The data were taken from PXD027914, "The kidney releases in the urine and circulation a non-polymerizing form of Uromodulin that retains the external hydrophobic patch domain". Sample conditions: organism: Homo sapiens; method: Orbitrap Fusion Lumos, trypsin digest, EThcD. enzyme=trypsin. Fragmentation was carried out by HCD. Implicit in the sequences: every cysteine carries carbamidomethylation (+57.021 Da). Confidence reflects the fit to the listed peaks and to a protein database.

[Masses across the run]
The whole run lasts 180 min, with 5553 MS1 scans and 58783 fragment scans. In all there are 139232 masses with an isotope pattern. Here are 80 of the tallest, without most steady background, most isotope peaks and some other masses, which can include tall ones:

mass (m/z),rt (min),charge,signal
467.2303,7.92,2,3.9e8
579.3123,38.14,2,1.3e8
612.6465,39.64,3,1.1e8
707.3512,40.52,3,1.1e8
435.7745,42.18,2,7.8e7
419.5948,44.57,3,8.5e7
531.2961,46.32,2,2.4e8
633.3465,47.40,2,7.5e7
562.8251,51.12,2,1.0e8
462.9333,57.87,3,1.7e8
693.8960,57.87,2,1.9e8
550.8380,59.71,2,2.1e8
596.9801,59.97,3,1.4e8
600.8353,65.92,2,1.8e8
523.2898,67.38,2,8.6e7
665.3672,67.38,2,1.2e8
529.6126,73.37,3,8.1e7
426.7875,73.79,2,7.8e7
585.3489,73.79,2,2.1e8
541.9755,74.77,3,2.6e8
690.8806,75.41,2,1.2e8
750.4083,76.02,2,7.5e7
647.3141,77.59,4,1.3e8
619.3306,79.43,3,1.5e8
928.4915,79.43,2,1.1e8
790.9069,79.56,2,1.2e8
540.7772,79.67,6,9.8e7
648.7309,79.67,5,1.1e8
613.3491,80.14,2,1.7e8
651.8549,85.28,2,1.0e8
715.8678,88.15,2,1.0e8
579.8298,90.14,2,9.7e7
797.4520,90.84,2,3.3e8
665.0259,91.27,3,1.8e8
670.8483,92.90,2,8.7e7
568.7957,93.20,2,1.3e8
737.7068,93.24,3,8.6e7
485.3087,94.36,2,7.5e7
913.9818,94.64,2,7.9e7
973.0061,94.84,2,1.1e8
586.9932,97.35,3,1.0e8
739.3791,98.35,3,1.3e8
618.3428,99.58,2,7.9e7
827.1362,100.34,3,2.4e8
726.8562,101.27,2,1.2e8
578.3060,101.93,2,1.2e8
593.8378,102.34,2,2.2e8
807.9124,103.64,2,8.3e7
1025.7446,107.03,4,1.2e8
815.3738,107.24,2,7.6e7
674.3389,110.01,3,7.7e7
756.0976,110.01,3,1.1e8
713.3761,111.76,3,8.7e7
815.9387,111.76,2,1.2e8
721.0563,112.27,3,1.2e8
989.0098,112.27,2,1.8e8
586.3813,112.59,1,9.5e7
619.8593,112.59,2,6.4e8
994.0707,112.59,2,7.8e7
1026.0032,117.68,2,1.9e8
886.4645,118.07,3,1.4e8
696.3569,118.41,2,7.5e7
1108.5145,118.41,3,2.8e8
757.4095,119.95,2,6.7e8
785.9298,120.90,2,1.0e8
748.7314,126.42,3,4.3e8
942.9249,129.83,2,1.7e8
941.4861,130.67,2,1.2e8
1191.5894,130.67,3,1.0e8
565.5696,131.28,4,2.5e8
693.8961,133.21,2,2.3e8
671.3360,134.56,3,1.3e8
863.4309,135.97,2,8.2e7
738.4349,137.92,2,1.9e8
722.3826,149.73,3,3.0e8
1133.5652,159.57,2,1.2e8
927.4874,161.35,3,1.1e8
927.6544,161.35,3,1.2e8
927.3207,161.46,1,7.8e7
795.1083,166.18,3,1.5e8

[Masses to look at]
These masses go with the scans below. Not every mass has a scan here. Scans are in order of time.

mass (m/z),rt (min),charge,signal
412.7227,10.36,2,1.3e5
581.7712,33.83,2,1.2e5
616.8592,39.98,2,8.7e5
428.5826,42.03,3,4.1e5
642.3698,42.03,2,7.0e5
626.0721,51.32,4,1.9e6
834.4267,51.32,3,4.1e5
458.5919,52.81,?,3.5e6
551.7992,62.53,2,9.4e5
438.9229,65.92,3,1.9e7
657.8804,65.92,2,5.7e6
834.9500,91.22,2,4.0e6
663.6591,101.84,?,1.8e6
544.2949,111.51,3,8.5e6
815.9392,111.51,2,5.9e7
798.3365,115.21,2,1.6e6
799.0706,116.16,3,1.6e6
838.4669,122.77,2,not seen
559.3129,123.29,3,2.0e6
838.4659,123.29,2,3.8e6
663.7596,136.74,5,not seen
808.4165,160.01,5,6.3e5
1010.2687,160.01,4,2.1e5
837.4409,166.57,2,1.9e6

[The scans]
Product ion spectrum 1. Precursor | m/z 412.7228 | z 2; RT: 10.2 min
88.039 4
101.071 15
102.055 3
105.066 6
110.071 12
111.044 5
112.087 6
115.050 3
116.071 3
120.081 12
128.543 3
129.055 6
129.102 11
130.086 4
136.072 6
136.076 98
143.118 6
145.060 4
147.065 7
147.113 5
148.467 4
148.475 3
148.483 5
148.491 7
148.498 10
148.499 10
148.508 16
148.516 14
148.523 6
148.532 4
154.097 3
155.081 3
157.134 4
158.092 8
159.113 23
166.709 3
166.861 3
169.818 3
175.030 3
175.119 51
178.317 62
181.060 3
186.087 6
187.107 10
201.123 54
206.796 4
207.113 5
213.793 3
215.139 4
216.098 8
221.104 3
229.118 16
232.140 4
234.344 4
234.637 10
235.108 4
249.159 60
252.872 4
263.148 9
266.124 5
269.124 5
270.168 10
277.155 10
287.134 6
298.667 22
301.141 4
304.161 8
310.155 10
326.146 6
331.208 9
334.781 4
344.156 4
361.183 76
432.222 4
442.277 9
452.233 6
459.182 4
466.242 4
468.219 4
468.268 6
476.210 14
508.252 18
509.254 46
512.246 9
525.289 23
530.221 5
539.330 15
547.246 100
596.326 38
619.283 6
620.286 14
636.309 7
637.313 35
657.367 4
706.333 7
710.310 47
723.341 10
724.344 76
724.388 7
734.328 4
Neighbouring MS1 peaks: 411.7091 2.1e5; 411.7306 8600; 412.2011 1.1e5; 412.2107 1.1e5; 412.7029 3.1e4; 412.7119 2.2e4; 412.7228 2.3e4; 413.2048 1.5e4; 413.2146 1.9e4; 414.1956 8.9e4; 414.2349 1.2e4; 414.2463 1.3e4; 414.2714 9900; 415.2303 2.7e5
ID: DLAGHVGR
Conf.: near certain
Peak assignments:
88.039: a1
110.071: imm. H
112.087: imm. R-NH3
158.092: y1-NH3
175.119: y1
201.123: a2
229.118: b2
232.140: y2
234.637: y4++
263.148: y5++
298.667: y6++
331.208: y3
468.268: y4
525.289: y5
596.326: y6

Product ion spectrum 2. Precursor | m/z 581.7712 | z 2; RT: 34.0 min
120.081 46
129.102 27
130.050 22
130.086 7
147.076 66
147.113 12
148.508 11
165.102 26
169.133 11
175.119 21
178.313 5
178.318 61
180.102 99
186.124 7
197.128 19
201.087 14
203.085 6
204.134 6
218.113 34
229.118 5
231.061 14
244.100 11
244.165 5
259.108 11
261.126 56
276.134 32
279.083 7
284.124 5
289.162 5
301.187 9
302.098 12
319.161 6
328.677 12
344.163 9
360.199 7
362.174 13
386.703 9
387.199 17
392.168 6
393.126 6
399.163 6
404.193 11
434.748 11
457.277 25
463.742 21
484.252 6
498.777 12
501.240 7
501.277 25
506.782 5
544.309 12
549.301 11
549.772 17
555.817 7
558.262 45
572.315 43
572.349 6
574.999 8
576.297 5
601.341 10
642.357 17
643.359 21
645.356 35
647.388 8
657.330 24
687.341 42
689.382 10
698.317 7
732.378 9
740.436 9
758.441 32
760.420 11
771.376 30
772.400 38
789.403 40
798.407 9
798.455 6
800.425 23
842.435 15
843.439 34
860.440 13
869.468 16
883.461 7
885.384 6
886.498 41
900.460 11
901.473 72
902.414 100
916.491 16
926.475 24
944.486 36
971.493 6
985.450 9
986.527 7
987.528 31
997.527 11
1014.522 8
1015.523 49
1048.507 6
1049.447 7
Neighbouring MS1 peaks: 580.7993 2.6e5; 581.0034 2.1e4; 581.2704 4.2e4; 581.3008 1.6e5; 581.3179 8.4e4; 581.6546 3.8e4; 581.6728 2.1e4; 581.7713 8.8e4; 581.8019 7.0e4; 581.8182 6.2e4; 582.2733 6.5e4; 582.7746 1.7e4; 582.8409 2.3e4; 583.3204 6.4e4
ID: IM[+15.9949]MNVGNPDR
Conf.: near certain
Peak assignments:
175.119: y1
197.128: b2-CH4SO
261.126: b2
387.199: y3
392.168: b3
501.240: y4
549.772: precursor-CH4SO++
558.262: y5
657.330: y6
771.376: y7
885.384: y8-NH3
902.414: y8
985.450: y9-CH4SO
1049.447: y9
Further peaks fit a co-eluting peptide: RVEASVEATAQ (2+), giving y1 147.076, y2 218.113, y3 319.161, b6 642.357, b8 842.435, b10 1014.522

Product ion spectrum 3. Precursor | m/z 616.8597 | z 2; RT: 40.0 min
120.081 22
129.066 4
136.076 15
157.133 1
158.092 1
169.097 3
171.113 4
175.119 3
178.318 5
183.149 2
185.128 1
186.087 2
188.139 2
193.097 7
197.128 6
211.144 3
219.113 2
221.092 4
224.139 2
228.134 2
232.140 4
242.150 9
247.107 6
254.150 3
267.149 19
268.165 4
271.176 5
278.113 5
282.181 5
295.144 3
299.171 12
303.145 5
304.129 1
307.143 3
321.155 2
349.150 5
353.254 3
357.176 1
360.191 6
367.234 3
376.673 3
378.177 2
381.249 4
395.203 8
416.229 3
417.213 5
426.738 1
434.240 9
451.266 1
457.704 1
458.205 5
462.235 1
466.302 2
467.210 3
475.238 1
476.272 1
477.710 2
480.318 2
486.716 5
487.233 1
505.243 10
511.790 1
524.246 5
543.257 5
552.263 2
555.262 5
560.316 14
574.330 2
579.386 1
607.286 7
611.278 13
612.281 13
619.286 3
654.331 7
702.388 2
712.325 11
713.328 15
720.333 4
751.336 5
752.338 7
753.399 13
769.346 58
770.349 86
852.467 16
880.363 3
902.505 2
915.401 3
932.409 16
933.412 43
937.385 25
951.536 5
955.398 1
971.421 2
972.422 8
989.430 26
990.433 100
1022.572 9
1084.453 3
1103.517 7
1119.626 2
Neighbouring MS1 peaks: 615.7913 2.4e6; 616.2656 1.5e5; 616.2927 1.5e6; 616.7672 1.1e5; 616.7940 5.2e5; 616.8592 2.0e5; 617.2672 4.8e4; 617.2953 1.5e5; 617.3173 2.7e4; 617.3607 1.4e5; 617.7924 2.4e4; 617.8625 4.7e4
ID: LPAVVVVHENR
Conf.: very likely
Peak assignments:
158.092: y1-NH3
175.119: y1
183.149: a2
211.144: b2
282.181: b3
353.254: a4
381.249: b4
426.738: y7++
476.272: y8++
480.318: b5
511.790: y9++
555.262: y4
560.316: y10++
579.386: b6
654.331: y5
753.399: y6
852.467: y7
951.536: y8
1022.572: y9
1119.626: y10
Further peaks fit a co-eluting peptide: FFGCTNPTCK (2+), giving b2 295.144, y2 307.143, y4 505.243, y5 619.286, y6 720.333, y7 880.363, y8 937.385, y9 1084.453

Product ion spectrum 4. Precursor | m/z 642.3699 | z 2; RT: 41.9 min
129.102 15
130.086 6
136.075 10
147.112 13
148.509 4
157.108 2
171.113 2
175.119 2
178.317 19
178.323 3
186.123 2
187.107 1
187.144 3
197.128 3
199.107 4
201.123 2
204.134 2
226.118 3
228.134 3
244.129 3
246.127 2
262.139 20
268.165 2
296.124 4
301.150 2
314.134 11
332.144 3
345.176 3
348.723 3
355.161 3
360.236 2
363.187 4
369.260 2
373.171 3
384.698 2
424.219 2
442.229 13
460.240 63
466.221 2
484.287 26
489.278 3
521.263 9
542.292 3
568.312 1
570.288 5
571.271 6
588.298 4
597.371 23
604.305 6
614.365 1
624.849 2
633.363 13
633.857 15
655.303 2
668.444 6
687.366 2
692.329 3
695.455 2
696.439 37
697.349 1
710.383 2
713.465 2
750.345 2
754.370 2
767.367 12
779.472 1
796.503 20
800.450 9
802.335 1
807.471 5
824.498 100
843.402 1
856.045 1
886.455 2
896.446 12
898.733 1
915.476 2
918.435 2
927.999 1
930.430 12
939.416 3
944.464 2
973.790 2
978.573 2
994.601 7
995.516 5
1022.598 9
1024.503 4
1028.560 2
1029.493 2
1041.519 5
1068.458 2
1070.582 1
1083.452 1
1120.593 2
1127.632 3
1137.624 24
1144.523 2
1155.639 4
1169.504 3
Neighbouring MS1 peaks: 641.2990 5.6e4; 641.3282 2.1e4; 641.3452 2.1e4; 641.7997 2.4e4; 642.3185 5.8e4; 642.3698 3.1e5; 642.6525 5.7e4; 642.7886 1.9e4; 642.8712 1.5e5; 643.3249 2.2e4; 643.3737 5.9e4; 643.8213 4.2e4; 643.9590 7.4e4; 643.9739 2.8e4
ID: RVLDIVQPTDK
Conf.: near certain
Peak assignments:
129.102: y1-H2O
130.086: y1-NH3
147.112: y1
171.113: internal PT-CO
199.107: internal PT
226.118: internal QP
228.134: internal VQ
244.129: y2-H2O
262.139: y2
296.124: internal PTD-H2O
314.134: internal PTD
345.176: y3-H2O
348.723: b6++
363.187: y3
369.260: b3
442.229: y4-H2O
460.240: y4
484.287: b4
570.288: y5-H2O
571.271: y5-NH3
588.298: y5
597.371: b5
633.363: precursor-H2O++
633.857: precursor-NH3++
668.444: a6
687.366: y6
696.439: b6
796.503: a7
800.450: y7
807.471: b7-NH3
824.498: b7
915.476: y8
994.601: a9
1022.598: b9
1028.560: y9
1120.593: b10-NH3
1127.632: y10
1137.624: b10

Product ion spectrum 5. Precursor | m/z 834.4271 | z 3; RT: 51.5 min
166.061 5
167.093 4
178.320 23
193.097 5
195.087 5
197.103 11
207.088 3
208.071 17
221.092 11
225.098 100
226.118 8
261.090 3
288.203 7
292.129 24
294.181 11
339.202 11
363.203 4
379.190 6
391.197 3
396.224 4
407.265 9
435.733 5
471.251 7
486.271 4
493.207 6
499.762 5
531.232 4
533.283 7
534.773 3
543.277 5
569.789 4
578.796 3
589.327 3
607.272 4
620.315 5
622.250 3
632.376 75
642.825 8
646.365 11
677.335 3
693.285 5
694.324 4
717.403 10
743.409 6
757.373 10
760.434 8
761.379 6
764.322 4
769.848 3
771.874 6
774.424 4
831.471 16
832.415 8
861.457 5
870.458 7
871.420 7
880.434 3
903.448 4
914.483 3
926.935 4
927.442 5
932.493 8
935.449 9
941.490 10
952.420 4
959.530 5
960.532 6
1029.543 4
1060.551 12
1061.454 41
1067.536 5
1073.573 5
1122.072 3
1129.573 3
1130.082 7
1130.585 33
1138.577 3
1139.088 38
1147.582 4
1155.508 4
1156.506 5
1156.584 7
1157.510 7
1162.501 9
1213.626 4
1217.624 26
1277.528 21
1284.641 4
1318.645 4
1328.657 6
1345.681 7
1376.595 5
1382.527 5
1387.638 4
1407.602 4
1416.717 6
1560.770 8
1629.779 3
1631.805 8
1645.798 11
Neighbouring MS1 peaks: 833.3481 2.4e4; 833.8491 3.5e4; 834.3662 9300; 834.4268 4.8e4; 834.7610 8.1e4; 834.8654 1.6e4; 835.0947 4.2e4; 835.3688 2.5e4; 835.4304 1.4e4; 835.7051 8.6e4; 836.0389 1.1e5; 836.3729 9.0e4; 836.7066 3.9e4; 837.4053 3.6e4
ID: SHPGIQHLAGSAQSGNQAQPQLFK
Conf.: near certain
Peak assignments:
197.103: a2
207.088: b2-H2O
225.098: b2
226.118: internal QP
294.181: y2
339.202: internal PQL
379.190: b7++
396.224: internal PGIQ
407.265: y3
435.733: b8++
471.251: b9++
486.271: internal PQLF
499.762: b10++
533.283: internal PGIQH
543.277: b11++
569.789: b12-H2O++
578.796: b12++
620.315: b6
632.376: y5
642.825: b13++
646.365: internal PGIQHL
677.335: b14-H2O++
743.409: y6-NH3
757.373: b7
760.434: y6
771.874: b16++
831.471: y7
870.458: b8
871.420: b18++
926.935: b19-NH3++
927.442: b19-NH3++ isotope
935.449: b19++
941.490: b9
959.530: y8
1067.536: b11-H2O
1073.573: y9
1130.082: y22-H2O++
1130.585: y10
1138.577: b12-H2O
1139.088: y22++
1156.584: b12
1217.624: y11
1284.641: b13
1328.657: y12-NH3
1345.681: y12
1416.717: y13
1560.770: y15
1631.805: y16
Further peaks fit a co-eluting peptide: GYAVDTPEAAAEACDK (2+), giving b2 221.092, b3 292.129, b4 391.197, y4 493.207, b6 607.272, y5 622.250, y6 693.285, y7 764.322, y10 1061.454, y11 1162.501, y12 1277.528, y13 1376.595

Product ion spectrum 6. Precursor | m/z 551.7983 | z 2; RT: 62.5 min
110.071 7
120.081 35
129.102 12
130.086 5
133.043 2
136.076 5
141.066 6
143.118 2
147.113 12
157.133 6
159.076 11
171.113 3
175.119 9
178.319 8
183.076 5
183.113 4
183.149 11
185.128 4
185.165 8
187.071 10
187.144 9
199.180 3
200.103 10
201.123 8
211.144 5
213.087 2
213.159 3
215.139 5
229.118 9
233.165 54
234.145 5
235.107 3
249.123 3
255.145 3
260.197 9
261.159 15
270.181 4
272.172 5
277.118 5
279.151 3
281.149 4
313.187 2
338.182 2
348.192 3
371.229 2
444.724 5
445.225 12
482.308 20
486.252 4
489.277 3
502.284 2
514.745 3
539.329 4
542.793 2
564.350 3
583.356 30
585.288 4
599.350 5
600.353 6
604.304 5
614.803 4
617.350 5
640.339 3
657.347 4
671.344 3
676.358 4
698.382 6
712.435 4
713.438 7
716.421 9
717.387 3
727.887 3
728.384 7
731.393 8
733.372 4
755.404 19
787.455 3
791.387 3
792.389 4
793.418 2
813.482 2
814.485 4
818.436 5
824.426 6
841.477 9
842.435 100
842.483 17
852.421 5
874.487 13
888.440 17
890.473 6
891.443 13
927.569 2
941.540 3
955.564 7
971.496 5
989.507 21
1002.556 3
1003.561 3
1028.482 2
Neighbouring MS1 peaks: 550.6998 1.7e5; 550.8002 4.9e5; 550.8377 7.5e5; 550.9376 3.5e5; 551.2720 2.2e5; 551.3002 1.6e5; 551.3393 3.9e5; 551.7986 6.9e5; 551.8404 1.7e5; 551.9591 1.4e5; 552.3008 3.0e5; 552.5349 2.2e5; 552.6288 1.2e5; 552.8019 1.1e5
ID: LFSGDTPLPR
Conf.: near certain
Peak assignments:
120.081: imm. F
175.119: y1
183.149: internal PL-CO
211.144: internal PL
233.165: a2
235.107: internal FS
255.145: y2-NH3
261.159: b2
272.172: y2
348.192: b3
482.308: y4
486.252: y9-H2O++
542.793: precursor-H2O++
583.356: y5
698.382: y6
755.404: y7
824.426: y8-H2O
842.435: y8
971.496: y9-H2O
989.507: y9

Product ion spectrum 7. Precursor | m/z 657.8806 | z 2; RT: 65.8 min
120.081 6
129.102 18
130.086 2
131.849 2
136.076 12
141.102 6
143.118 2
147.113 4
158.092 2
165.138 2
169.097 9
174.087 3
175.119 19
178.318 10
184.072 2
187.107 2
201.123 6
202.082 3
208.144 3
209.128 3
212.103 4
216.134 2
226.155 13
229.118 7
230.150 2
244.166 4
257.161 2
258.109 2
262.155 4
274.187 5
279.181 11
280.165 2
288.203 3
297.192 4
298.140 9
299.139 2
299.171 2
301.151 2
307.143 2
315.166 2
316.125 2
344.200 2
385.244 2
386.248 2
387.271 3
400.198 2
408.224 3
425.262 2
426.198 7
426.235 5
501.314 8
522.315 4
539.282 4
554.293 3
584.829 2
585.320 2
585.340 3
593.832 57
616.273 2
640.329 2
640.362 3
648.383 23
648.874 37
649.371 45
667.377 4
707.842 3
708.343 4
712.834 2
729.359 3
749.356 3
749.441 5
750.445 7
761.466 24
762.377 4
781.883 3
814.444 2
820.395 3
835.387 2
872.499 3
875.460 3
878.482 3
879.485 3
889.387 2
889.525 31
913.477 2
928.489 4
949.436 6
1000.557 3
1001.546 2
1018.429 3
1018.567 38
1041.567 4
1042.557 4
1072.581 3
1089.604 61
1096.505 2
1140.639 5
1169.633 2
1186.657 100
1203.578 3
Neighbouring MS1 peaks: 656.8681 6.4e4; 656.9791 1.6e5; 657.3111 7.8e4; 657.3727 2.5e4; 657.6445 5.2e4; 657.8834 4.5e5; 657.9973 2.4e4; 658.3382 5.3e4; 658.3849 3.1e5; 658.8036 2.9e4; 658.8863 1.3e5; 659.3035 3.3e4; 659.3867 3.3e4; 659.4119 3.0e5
ID: KPAEQLFNLVR
Conf.: near certain
Peak assignments:
120.081: imm. F
141.102: internal PA-CO
158.092: y1-NH3
169.097: internal PA
175.119: y1
208.144: b2-H2O
209.128: b2-NH3
226.155: b2
257.161: y2-NH3
258.109: internal EQ
274.187: y2
279.181: b3-H2O
280.165: b3-NH3
297.192: b3
298.140: internal PAE
387.271: y3
408.224: b4-H2O
426.198: internal PAEQ
426.235: b4
501.314: y4
539.282: internal PAEQL
554.293: b5
584.829: y10-H2O++
585.320: y10-NH3++
593.832: y10++
648.383: y5
648.874: precursor-H2O++
649.371: precursor-NH3++
667.377: b6
761.466: y6
814.444: b7
872.499: y7-NH3
889.525: y7
928.489: b8
1000.557: y8-H2O
1001.546: y8-NH3
1018.567: y8
1041.567: b9
1072.581: y9-NH3
1089.604: y9
1140.639: b10
1169.633: y10-NH3
1186.657: y10

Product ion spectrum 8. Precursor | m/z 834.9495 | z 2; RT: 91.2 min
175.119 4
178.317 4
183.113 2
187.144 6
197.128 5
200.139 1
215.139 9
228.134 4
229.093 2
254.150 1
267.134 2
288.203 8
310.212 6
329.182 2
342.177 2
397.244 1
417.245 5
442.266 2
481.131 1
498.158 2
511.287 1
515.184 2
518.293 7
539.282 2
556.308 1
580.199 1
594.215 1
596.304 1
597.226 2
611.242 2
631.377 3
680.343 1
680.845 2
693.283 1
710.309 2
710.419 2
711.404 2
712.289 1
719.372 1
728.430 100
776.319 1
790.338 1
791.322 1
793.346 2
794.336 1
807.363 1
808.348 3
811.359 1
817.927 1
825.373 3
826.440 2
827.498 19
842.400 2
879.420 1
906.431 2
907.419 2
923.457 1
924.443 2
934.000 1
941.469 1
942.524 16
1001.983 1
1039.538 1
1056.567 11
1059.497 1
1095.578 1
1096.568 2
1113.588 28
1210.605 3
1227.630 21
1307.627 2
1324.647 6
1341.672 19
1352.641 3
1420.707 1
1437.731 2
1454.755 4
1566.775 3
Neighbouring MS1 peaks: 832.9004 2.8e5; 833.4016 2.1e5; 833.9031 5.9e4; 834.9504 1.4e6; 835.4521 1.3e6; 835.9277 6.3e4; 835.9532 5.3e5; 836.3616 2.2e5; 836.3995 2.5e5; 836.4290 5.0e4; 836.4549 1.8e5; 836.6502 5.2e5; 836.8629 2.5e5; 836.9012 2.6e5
ID: LTLNNGNDVPLTELR
Conf.: near certain
Peak assignments:
175.119: y1
187.144: a2
197.128: b2-H2O
200.139: internal LN-CO
215.139: b2
228.134: internal LN
229.093: internal NN
288.203: y2
310.212: b3-H2O
329.182: internal TLN
342.177: internal LNN
417.245: y3
442.266: b4
518.293: y4
539.282: b5-NH3
556.308: b5
596.304: b6-NH3
631.377: y5
710.419: y6-H2O
711.404: y6-NH3
719.372: y13-NH3++
728.430: y6
825.373: b8-NH3
826.440: precursor-NH3++
827.498: y7
842.400: b8
923.457: b9-H2O
924.443: b9-NH3
941.469: b9
942.524: y8
1039.538: y9-NH3
1056.567: y9
1095.578: y10-H2O
1096.568: y10-NH3
1113.588: y10
1210.605: y11-NH3
1227.630: y11
1324.647: y12-NH3
1341.672: y12
1437.731: y13-NH3
1454.755: y13

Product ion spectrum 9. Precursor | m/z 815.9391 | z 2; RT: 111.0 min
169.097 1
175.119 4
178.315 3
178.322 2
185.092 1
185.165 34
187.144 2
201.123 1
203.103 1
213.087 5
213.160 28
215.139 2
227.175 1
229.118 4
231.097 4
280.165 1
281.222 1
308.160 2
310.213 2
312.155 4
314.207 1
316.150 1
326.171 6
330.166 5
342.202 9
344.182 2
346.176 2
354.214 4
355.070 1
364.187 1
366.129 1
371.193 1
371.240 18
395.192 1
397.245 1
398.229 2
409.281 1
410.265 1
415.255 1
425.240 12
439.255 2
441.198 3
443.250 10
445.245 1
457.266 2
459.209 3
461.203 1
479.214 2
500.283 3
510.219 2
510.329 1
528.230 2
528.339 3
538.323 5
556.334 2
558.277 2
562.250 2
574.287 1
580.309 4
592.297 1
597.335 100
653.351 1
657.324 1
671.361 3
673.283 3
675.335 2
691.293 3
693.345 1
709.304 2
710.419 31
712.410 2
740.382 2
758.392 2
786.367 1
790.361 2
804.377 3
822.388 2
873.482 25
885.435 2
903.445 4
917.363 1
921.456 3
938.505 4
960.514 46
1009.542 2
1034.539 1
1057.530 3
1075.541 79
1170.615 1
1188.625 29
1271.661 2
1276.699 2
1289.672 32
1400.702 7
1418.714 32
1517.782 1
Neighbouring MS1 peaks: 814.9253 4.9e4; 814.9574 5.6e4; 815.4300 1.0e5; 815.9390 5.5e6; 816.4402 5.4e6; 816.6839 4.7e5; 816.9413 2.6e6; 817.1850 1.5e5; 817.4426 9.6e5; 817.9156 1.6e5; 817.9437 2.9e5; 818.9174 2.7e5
ID: LVETLDSYIPEPVR
Conf.: near certain
Peak assignments:
175.119: y1
185.165: a2
187.144: internal TL-CO
201.123: internal VE-CO
203.103: internal ET-CO
213.087: internal ET-H2O
213.160: b2
215.139: internal TL
229.118: internal VE
231.097: internal ET
308.160: internal EPV-H2O
312.155: internal VET-H2O
314.207: a3
316.150: internal LDS
326.171: internal EPV
330.166: internal VET
342.202: b3
344.182: internal ETL
346.176: internal SYI-H2O
354.214: y3-NH3
364.187: internal SYI
366.129: internal DSY
371.240: y3
415.255: a4
425.240: b4-H2O
443.250: b4
459.209: internal ETLD
479.214: internal LDSY
500.283: y4
528.339: a5
538.323: b5-H2O
556.334: b5
580.309: y5-NH3
597.335: y5
653.351: b6-H2O
671.361: b6
710.419: y6
740.382: b7-H2O
758.392: b7
873.482: y7
903.445: b8-H2O
921.456: b8
960.514: y8
1034.539: b9
1057.530: y9-H2O
1075.541: y9
1170.615: y10-H2O
1188.625: y10
1271.661: y11-H2O
1289.672: y11
1400.702: y12-H2O
1418.714: y12
1517.782: y13

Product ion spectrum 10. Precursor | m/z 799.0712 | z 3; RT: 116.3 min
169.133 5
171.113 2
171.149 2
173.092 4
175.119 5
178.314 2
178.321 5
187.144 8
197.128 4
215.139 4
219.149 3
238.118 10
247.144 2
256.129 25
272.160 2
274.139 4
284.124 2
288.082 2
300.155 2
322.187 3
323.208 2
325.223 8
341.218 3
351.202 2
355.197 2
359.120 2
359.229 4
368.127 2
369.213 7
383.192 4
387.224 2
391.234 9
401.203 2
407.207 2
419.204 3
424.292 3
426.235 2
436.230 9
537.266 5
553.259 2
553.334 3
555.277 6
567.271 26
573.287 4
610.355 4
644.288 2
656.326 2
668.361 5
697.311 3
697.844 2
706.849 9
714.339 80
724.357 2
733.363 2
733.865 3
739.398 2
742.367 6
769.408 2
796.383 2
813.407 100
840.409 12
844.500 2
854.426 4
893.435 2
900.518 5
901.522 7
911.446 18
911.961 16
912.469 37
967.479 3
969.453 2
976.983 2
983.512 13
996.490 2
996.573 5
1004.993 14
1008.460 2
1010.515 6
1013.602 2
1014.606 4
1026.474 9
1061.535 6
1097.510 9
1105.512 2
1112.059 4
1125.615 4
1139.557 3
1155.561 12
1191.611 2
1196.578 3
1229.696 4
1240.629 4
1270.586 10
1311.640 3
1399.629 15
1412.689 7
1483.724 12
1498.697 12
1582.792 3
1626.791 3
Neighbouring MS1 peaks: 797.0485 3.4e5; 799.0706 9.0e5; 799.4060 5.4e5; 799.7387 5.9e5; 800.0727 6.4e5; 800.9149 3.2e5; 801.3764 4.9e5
ID: ATTIGEPVKVEDGDAVVFMNFR
Conf.: toss-up
Not ruled out: ATTLGEPVKVEDGDAVVFMNFR, toss-up
Mass alone cannot separate the I and L versions.
Peak assignments (top candidate):
169.133: internal PV-CO
171.113: internal IG
173.092: b2
175.119: y1
187.144: internal TI-CO
197.128: internal PV
215.139: internal TI
219.149: internal VF-CO
247.144: internal VF
256.129: b3-H2O
272.160: internal TIG
274.139: b3
284.124: internal GEP
288.082: internal DGD
300.155: internal IGE
322.187: y2
325.223: internal PVK
359.120: internal DGDA
359.229: a4
369.213: b4-H2O
383.192: internal GEPV
387.224: b4
401.203: internal TIGE
407.207: y6++
419.204: y3-NH3
424.292: internal PVKV
426.235: b5-H2O
436.230: y3
553.334: internal PVKVE
555.277: b6-H2O
567.271: y4
573.287: b6
668.361: internal PVKVED
697.311: y5-NH3
697.844: b14-H2O++
706.849: b14++
714.339: y5
733.363: b15-H2O++
733.865: b15-H2O++ isotope
742.367: b15++
769.408: b8
796.383: y6-NH3
813.407: y6
854.426: y15-H2O++
911.961: y16++
912.469: y7
967.479: y17-H2O++
983.512: y8
996.573: b10
1004.993: y18++
1061.535: y19++
1112.059: y20++
1125.615: b11
1155.561: y10
1270.586: y11
1399.629: y12
1412.689: b14
1483.724: b15
1498.697: y13
1582.792: b16
1626.791: y14

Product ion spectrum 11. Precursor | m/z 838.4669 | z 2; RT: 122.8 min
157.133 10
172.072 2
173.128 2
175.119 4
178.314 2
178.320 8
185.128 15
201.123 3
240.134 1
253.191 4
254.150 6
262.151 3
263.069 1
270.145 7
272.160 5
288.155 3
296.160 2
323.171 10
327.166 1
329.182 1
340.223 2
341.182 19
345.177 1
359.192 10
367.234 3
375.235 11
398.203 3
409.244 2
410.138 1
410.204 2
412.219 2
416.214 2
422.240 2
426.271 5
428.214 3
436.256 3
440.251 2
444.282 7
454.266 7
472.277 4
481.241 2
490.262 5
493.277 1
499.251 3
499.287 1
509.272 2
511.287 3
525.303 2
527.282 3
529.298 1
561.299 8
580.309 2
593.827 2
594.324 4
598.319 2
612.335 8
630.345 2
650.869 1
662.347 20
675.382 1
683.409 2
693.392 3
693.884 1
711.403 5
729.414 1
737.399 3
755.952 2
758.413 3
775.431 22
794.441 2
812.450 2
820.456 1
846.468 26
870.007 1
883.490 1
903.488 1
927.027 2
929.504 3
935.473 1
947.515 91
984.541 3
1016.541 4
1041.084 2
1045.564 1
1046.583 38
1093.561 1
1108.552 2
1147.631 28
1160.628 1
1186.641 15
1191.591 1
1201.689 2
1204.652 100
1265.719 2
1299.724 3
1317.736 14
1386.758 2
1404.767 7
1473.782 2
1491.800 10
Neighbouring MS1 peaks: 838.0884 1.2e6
ID: ALSSLGTVTALTADLSR
Conf.: near certain
Peak assignments:
157.133: a2
173.128: internal LS-CO
175.119: y1
185.128: b2
201.123: internal LS
254.150: b3-H2O
262.151: y2
270.145: internal LSS-H2O
272.160: b3
288.155: internal LSS
341.182: b4-H2O
345.177: internal SSLG
359.192: b4
375.235: y3
444.282: a5
454.266: b5-H2O
472.277: b5
490.262: y4
511.287: b6-H2O
529.298: b6
561.299: y5
593.827: y12-H2O++
612.335: b7-H2O
630.345: b7
662.347: y6
693.884: y14-H2O++
711.403: b8-H2O
729.414: b8
737.399: y15-H2O++
775.431: y7
812.450: b9-H2O
846.468: y8
883.490: b10-H2O
929.504: y9-H2O
947.515: y9
1046.583: y10
1147.631: y11
1186.641: y12-H2O
1204.652: y12
1299.724: y13-H2O
1317.736: y13
1386.758: y14-H2O
1404.767: y14
1473.782: y15-H2O
1491.800: y15

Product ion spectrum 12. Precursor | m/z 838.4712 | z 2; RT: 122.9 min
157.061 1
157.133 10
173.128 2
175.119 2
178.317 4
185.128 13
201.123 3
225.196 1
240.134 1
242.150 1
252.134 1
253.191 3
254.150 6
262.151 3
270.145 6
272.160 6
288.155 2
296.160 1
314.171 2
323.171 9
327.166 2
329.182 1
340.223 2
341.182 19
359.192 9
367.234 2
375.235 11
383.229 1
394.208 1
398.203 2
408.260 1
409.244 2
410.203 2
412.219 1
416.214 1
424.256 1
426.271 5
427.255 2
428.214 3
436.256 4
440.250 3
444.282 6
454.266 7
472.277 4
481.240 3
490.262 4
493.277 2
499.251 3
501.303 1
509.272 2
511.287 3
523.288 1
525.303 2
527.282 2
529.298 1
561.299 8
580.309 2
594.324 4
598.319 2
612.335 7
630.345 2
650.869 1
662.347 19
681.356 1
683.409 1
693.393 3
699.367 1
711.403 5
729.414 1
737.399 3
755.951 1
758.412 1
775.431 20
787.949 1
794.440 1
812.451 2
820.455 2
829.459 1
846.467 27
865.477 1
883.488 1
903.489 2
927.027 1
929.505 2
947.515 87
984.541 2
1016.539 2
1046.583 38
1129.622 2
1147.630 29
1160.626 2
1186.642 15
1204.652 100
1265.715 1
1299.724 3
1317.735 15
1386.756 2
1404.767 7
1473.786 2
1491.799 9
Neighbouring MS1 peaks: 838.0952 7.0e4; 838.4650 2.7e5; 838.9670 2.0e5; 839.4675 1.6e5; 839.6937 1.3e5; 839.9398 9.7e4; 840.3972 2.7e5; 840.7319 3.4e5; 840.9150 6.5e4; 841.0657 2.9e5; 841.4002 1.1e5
The same precursor as scan 11 and at about the same time. Recurring here: that scan's y8, y9, y10, y11, y12, y13, y14 and y15.
ID: ALSSLGTVTALTADLSR
Conf.: very likely
Peak assignments:
157.133: a2
173.128: internal LS-CO
175.119: y1
185.128: b2
201.123: internal LS
254.150: b3-H2O
262.151: y2
270.145: internal LSS-H2O
272.160: b3
288.155: internal LSS
341.182: b4-H2O
359.192: b4
375.235: y3
444.282: a5
454.266: b5-H2O
472.277: b5
490.262: y4
501.303: a6
511.287: b6-H2O
529.298: b6
561.299: y5
612.335: b7-H2O
630.345: b7
662.347: y6
711.403: b8-H2O
729.414: b8
737.399: y15-H2O++
775.431: y7
794.440: y16-NH3++
812.451: b9-H2O
829.459: precursor-H2O++
846.467: y8
883.488: b10-H2O
929.505: y9-H2O
947.515: y9
1046.583: y10
1129.622: y11-H2O
1147.630: y11
1186.642: y12-H2O
1204.652: y12
1299.724: y13-H2O
1317.735: y13
1386.756: y14-H2O
1404.767: y14
1473.786: y15-H2O
1491.799: y15

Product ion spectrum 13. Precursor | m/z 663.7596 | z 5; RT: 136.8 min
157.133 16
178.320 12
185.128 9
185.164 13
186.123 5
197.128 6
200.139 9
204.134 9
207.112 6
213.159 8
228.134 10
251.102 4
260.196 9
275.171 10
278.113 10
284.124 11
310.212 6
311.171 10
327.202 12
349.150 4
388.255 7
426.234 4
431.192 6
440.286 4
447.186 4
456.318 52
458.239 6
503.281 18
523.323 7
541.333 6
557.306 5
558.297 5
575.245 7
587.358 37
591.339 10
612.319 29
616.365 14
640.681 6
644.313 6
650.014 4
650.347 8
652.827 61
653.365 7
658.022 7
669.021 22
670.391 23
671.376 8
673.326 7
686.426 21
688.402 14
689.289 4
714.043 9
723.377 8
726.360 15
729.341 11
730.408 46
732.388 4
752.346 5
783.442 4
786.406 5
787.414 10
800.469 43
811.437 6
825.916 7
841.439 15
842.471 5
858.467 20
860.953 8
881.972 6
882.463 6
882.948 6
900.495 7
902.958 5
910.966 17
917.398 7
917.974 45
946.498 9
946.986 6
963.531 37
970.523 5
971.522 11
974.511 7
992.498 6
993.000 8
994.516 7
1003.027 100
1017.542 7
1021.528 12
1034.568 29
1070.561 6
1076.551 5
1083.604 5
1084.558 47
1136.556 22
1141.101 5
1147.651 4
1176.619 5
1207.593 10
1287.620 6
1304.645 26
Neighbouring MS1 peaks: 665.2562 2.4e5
ID: ALGEDKDLKLPHQAGFNLGYIAYNVMPVLK
Conf.: near certain
Peak assignments:
157.133: a2
185.128: b2
197.128: internal PV
200.139: internal NL-CO
228.134: internal NL
260.196: y2
278.113: internal YN
310.212: internal PVL
349.150: internal AYN
456.318: y4
587.358: y5
612.319: b17+++
650.014: b18+++
650.347: b18+++ isotope
669.021: b19+++
686.426: y6
729.341: b7
783.442: y7-NH3
787.414: b15++
800.469: y7
860.953: b16++
917.974: b17++
946.498: y8-NH3
963.531: y8
970.523: b9
974.511: b18++
994.516: b19-NH3++
1003.027: b19++
1017.542: y9-NH3
1034.568: y9
1083.604: b10
1084.558: b20++
1141.101: b21++
1147.651: y10
1176.619: b22++
Further peaks fit a co-eluting peptide: VLNLTFPADYQNLDLAGK (3+), giving y2 204.134, b2 213.159, y3 275.171, b3 327.202, y4 388.255, b4 440.286, y5 503.281, b5 541.333, y6 616.365, b6 688.402, y7 730.408, y8 858.467, b9 971.522, y9 1021.528, y10 1136.556, y11 1207.593, y12 1304.645

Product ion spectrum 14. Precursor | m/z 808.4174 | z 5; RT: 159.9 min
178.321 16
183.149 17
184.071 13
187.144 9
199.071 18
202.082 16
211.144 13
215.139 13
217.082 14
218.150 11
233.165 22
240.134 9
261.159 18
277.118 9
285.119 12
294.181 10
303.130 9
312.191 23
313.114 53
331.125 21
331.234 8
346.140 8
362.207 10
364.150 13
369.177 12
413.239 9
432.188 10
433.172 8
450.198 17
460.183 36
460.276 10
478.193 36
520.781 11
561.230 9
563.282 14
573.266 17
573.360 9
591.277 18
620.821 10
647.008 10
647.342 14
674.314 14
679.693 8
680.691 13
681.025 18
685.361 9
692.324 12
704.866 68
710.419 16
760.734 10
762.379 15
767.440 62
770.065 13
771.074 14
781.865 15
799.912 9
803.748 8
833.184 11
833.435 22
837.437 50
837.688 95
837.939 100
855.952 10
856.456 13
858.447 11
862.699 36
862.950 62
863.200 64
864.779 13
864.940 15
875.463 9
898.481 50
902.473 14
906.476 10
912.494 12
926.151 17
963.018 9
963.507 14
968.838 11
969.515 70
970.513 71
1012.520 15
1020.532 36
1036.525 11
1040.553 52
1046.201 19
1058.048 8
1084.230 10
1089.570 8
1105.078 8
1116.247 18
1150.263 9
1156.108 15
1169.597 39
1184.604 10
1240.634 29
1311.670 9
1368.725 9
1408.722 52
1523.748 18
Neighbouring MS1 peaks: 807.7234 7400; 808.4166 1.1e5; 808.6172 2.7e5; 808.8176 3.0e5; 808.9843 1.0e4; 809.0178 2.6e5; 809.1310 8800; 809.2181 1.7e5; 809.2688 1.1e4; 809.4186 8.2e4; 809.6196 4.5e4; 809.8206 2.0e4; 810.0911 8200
ID: GGSEFITPLTMQALSGHPVHLDLLDPAAEAAMGHIELAK
Conf.: near certain
Peak assignments:
183.149: internal PL-CO
184.071: b3-H2O
187.144: internal IT-CO
199.071: internal SE-H2O
202.082: b3
211.144: internal PL
215.139: internal IT
217.082: internal SE
218.150: y2
233.165: internal FI-CO
240.134: internal PAA
261.159: internal FI
277.118: internal EF
294.181: internal ITP-H2O
303.130: a4
312.191: internal ITP
313.114: b4-H2O
331.125: b4
331.234: y3
346.140: internal SEF-H2O
362.207: internal FIT
364.150: internal SEF
369.177: internal PAAE
413.239: internal TPLT
432.188: internal TMQA
450.198: a5
460.183: b5-H2O
460.276: y4
478.193: b5
520.781: y10++
563.282: a6
573.266: b6-H2O
573.360: y5
591.277: b6
620.821: y12++
674.314: b7-H2O
692.324: b7
704.866: y14++
710.419: y6
762.379: y15++
767.440: y7
771.074: y22+++
864.779: y25+++
875.463: y17++
898.481: y8
926.151: y27+++
968.838: y28+++
969.515: y9
970.513: y9 isotope
1012.520: y29+++
1040.553: y10
1046.201: y30+++
1058.048: y20++
1116.247: y32+++
1156.108: y22++
1169.597: y11
1240.634: y12
1311.670: y13
1408.722: y14
1523.748: y15

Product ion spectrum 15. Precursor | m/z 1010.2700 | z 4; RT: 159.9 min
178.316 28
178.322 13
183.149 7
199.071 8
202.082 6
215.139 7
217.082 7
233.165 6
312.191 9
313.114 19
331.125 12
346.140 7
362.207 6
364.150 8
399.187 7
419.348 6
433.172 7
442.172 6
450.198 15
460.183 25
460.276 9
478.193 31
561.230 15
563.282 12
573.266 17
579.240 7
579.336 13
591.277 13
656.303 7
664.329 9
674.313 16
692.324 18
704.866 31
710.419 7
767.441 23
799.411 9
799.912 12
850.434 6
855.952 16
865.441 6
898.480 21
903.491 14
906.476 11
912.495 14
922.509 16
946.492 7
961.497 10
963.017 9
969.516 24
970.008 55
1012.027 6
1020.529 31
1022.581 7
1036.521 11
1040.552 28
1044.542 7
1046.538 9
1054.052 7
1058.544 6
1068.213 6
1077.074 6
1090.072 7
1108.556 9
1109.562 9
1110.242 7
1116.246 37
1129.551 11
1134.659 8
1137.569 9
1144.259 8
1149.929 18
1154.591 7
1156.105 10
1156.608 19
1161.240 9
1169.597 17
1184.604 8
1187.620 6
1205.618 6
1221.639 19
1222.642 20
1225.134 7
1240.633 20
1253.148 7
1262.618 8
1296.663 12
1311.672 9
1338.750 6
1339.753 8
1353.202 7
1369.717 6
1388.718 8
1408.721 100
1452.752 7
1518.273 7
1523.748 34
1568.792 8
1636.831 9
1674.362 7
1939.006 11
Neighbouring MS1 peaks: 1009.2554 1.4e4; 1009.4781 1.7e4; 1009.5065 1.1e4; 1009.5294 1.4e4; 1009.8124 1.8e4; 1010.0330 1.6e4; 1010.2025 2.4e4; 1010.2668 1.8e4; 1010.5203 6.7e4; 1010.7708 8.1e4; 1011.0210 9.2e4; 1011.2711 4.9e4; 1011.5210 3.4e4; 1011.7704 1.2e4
Same neutral mass as scan 14, at another charge and at about the same time. Shared peaks include that scan's y11, y12, y13, y14, y14++, y15, y22++ and y32+++.
ID: GGSEFITPLTMQALSGHPVHLDLLDPAAEAAMGHIELAK
Conf.: near certain
Peak assignments:
199.071: internal SE-H2O
202.082: b3
215.139: internal IT
217.082: internal SE
312.191: internal ITP
313.114: b4-H2O
331.125: b4
346.140: internal SEF-H2O
362.207: internal FIT
364.150: internal SEF
450.198: a5
460.183: b5-H2O
460.276: y4
478.193: b5
563.282: a6
573.266: b6-H2O
591.277: b6
664.329: a7
674.313: b7-H2O
692.324: b7
704.866: y14++
710.419: y6
767.441: y7
898.480: y8
969.516: y9
1040.552: y10
1116.246: y32+++
1149.929: y33+++
1156.105: y22++
1156.608: y22++ isotope
1169.597: y11
1187.620: y34+++
1240.633: y12
1253.148: y24++
1262.618: b12
1296.663: y25++
1311.672: y13
1353.202: y26++
1388.718: y27++
1408.721: y14
1452.752: y28++
1518.273: y29++
1523.748: y15
1568.792: y30++
1636.831: y16

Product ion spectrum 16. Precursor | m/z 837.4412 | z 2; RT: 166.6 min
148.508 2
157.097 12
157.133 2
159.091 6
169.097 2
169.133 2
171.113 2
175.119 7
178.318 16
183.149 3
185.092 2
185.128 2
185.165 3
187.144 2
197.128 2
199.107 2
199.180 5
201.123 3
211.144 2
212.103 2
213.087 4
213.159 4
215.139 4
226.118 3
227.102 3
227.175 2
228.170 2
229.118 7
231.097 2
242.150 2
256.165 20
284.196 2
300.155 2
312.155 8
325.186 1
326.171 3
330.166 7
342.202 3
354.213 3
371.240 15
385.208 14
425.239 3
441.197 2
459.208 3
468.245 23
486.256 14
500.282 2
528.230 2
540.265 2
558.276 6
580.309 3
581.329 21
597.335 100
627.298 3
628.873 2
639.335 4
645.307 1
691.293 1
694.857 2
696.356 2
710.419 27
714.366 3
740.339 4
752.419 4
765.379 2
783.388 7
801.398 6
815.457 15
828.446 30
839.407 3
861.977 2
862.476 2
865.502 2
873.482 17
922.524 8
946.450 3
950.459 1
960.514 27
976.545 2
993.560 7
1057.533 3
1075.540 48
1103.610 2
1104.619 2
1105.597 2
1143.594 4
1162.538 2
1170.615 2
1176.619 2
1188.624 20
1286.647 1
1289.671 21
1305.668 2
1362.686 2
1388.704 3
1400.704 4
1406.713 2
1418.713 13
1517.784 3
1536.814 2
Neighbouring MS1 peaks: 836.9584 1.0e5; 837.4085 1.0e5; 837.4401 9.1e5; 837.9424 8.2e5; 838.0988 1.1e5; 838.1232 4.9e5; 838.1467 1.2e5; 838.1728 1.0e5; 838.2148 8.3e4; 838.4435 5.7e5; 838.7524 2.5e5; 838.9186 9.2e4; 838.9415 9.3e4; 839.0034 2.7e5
Compared with scan 9, the neutral mass is about 43.00 Da heavier. Recurring here: scan 9's y6, y7, y8, y9, y10, y11, y12 and y13. Moved by the same mass: that scan's b2 to 256.165, b3 to 385.208, b4 to 486.256, b6 to 714.366, b7 to 801.398.
ID: [+43.0058]-LVETLDSYIPEPVR
Conf.: very likely
Peak assignments:
157.097: b1
169.133: internal PV-CO
175.119: y1
183.149: internal IP-CO
187.144: internal TL-CO
197.128: internal PV
199.107: internal PE-CO
201.123: internal VE-CO
211.144: internal IP
213.087: internal ET-H2O
215.139: internal TL
227.102: internal PE
228.170: a2
229.118: internal VE
231.097: internal ET
256.165: b2
312.155: internal VET-H2O
326.171: internal EPV
330.166: internal VET
354.213: y3-NH3
371.240: y3
385.208: b3
459.208: internal ETLD
468.245: b4-H2O
486.256: b4
500.282: y4
580.309: y5-NH3
581.329: b5-H2O
597.335: y5
696.356: b6-H2O
710.419: y6
714.366: b6
783.388: b7-H2O
801.398: b7
873.482: y7
946.450: b8-H2O
960.514: y8
1057.533: y9-H2O
1075.540: y9
1170.615: y10-H2O
1188.624: y10
1289.671: y11
1400.704: b12
1418.713: y12
1517.784: y13

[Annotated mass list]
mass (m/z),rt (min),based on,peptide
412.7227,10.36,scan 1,DLAGHVGR
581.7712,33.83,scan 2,IM[+15.9949]MNVGNPDR
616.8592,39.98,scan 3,LPAVVVVHENR
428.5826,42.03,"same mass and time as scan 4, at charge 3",RVLDIVQPTDK
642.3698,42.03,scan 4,RVLDIVQPTDK
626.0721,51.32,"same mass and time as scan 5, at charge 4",SHPGIQHLAGSAQSGNQAQPQLFK
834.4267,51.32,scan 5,SHPGIQHLAGSAQSGNQAQPQLFK
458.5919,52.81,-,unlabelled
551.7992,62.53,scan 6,LFSGDTPLPR
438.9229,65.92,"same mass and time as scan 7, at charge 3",KPAEQLFNLVR
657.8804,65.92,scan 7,KPAEQLFNLVR
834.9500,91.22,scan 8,LTLNNGNDVPLTELR
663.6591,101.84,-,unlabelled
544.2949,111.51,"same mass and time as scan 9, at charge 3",LVETLDSYIPEPVR
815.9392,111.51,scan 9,LVETLDSYIPEPVR
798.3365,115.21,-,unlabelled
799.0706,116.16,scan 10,ATTIGEPVKVEDGDAVVFMNFR (I or L uncertain)
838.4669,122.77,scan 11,ALSSLGTVTALTADLSR
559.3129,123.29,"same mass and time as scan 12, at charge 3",ALSSLGTVTALTADLSR
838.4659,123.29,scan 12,ALSSLGTVTALTADLSR
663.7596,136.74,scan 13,ALGEDKDLKLPHQAGFNLGYIAYNVMPVLK
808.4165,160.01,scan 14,GGSEFITPLTMQALSGHPVHLDLLDPAAEAAMGHIELAK
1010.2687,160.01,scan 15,GGSEFITPLTMQALSGHPVHLDLLDPAAEAAMGHIELAK
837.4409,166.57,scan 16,[+43.0058]-LVETLDSYIPEPVR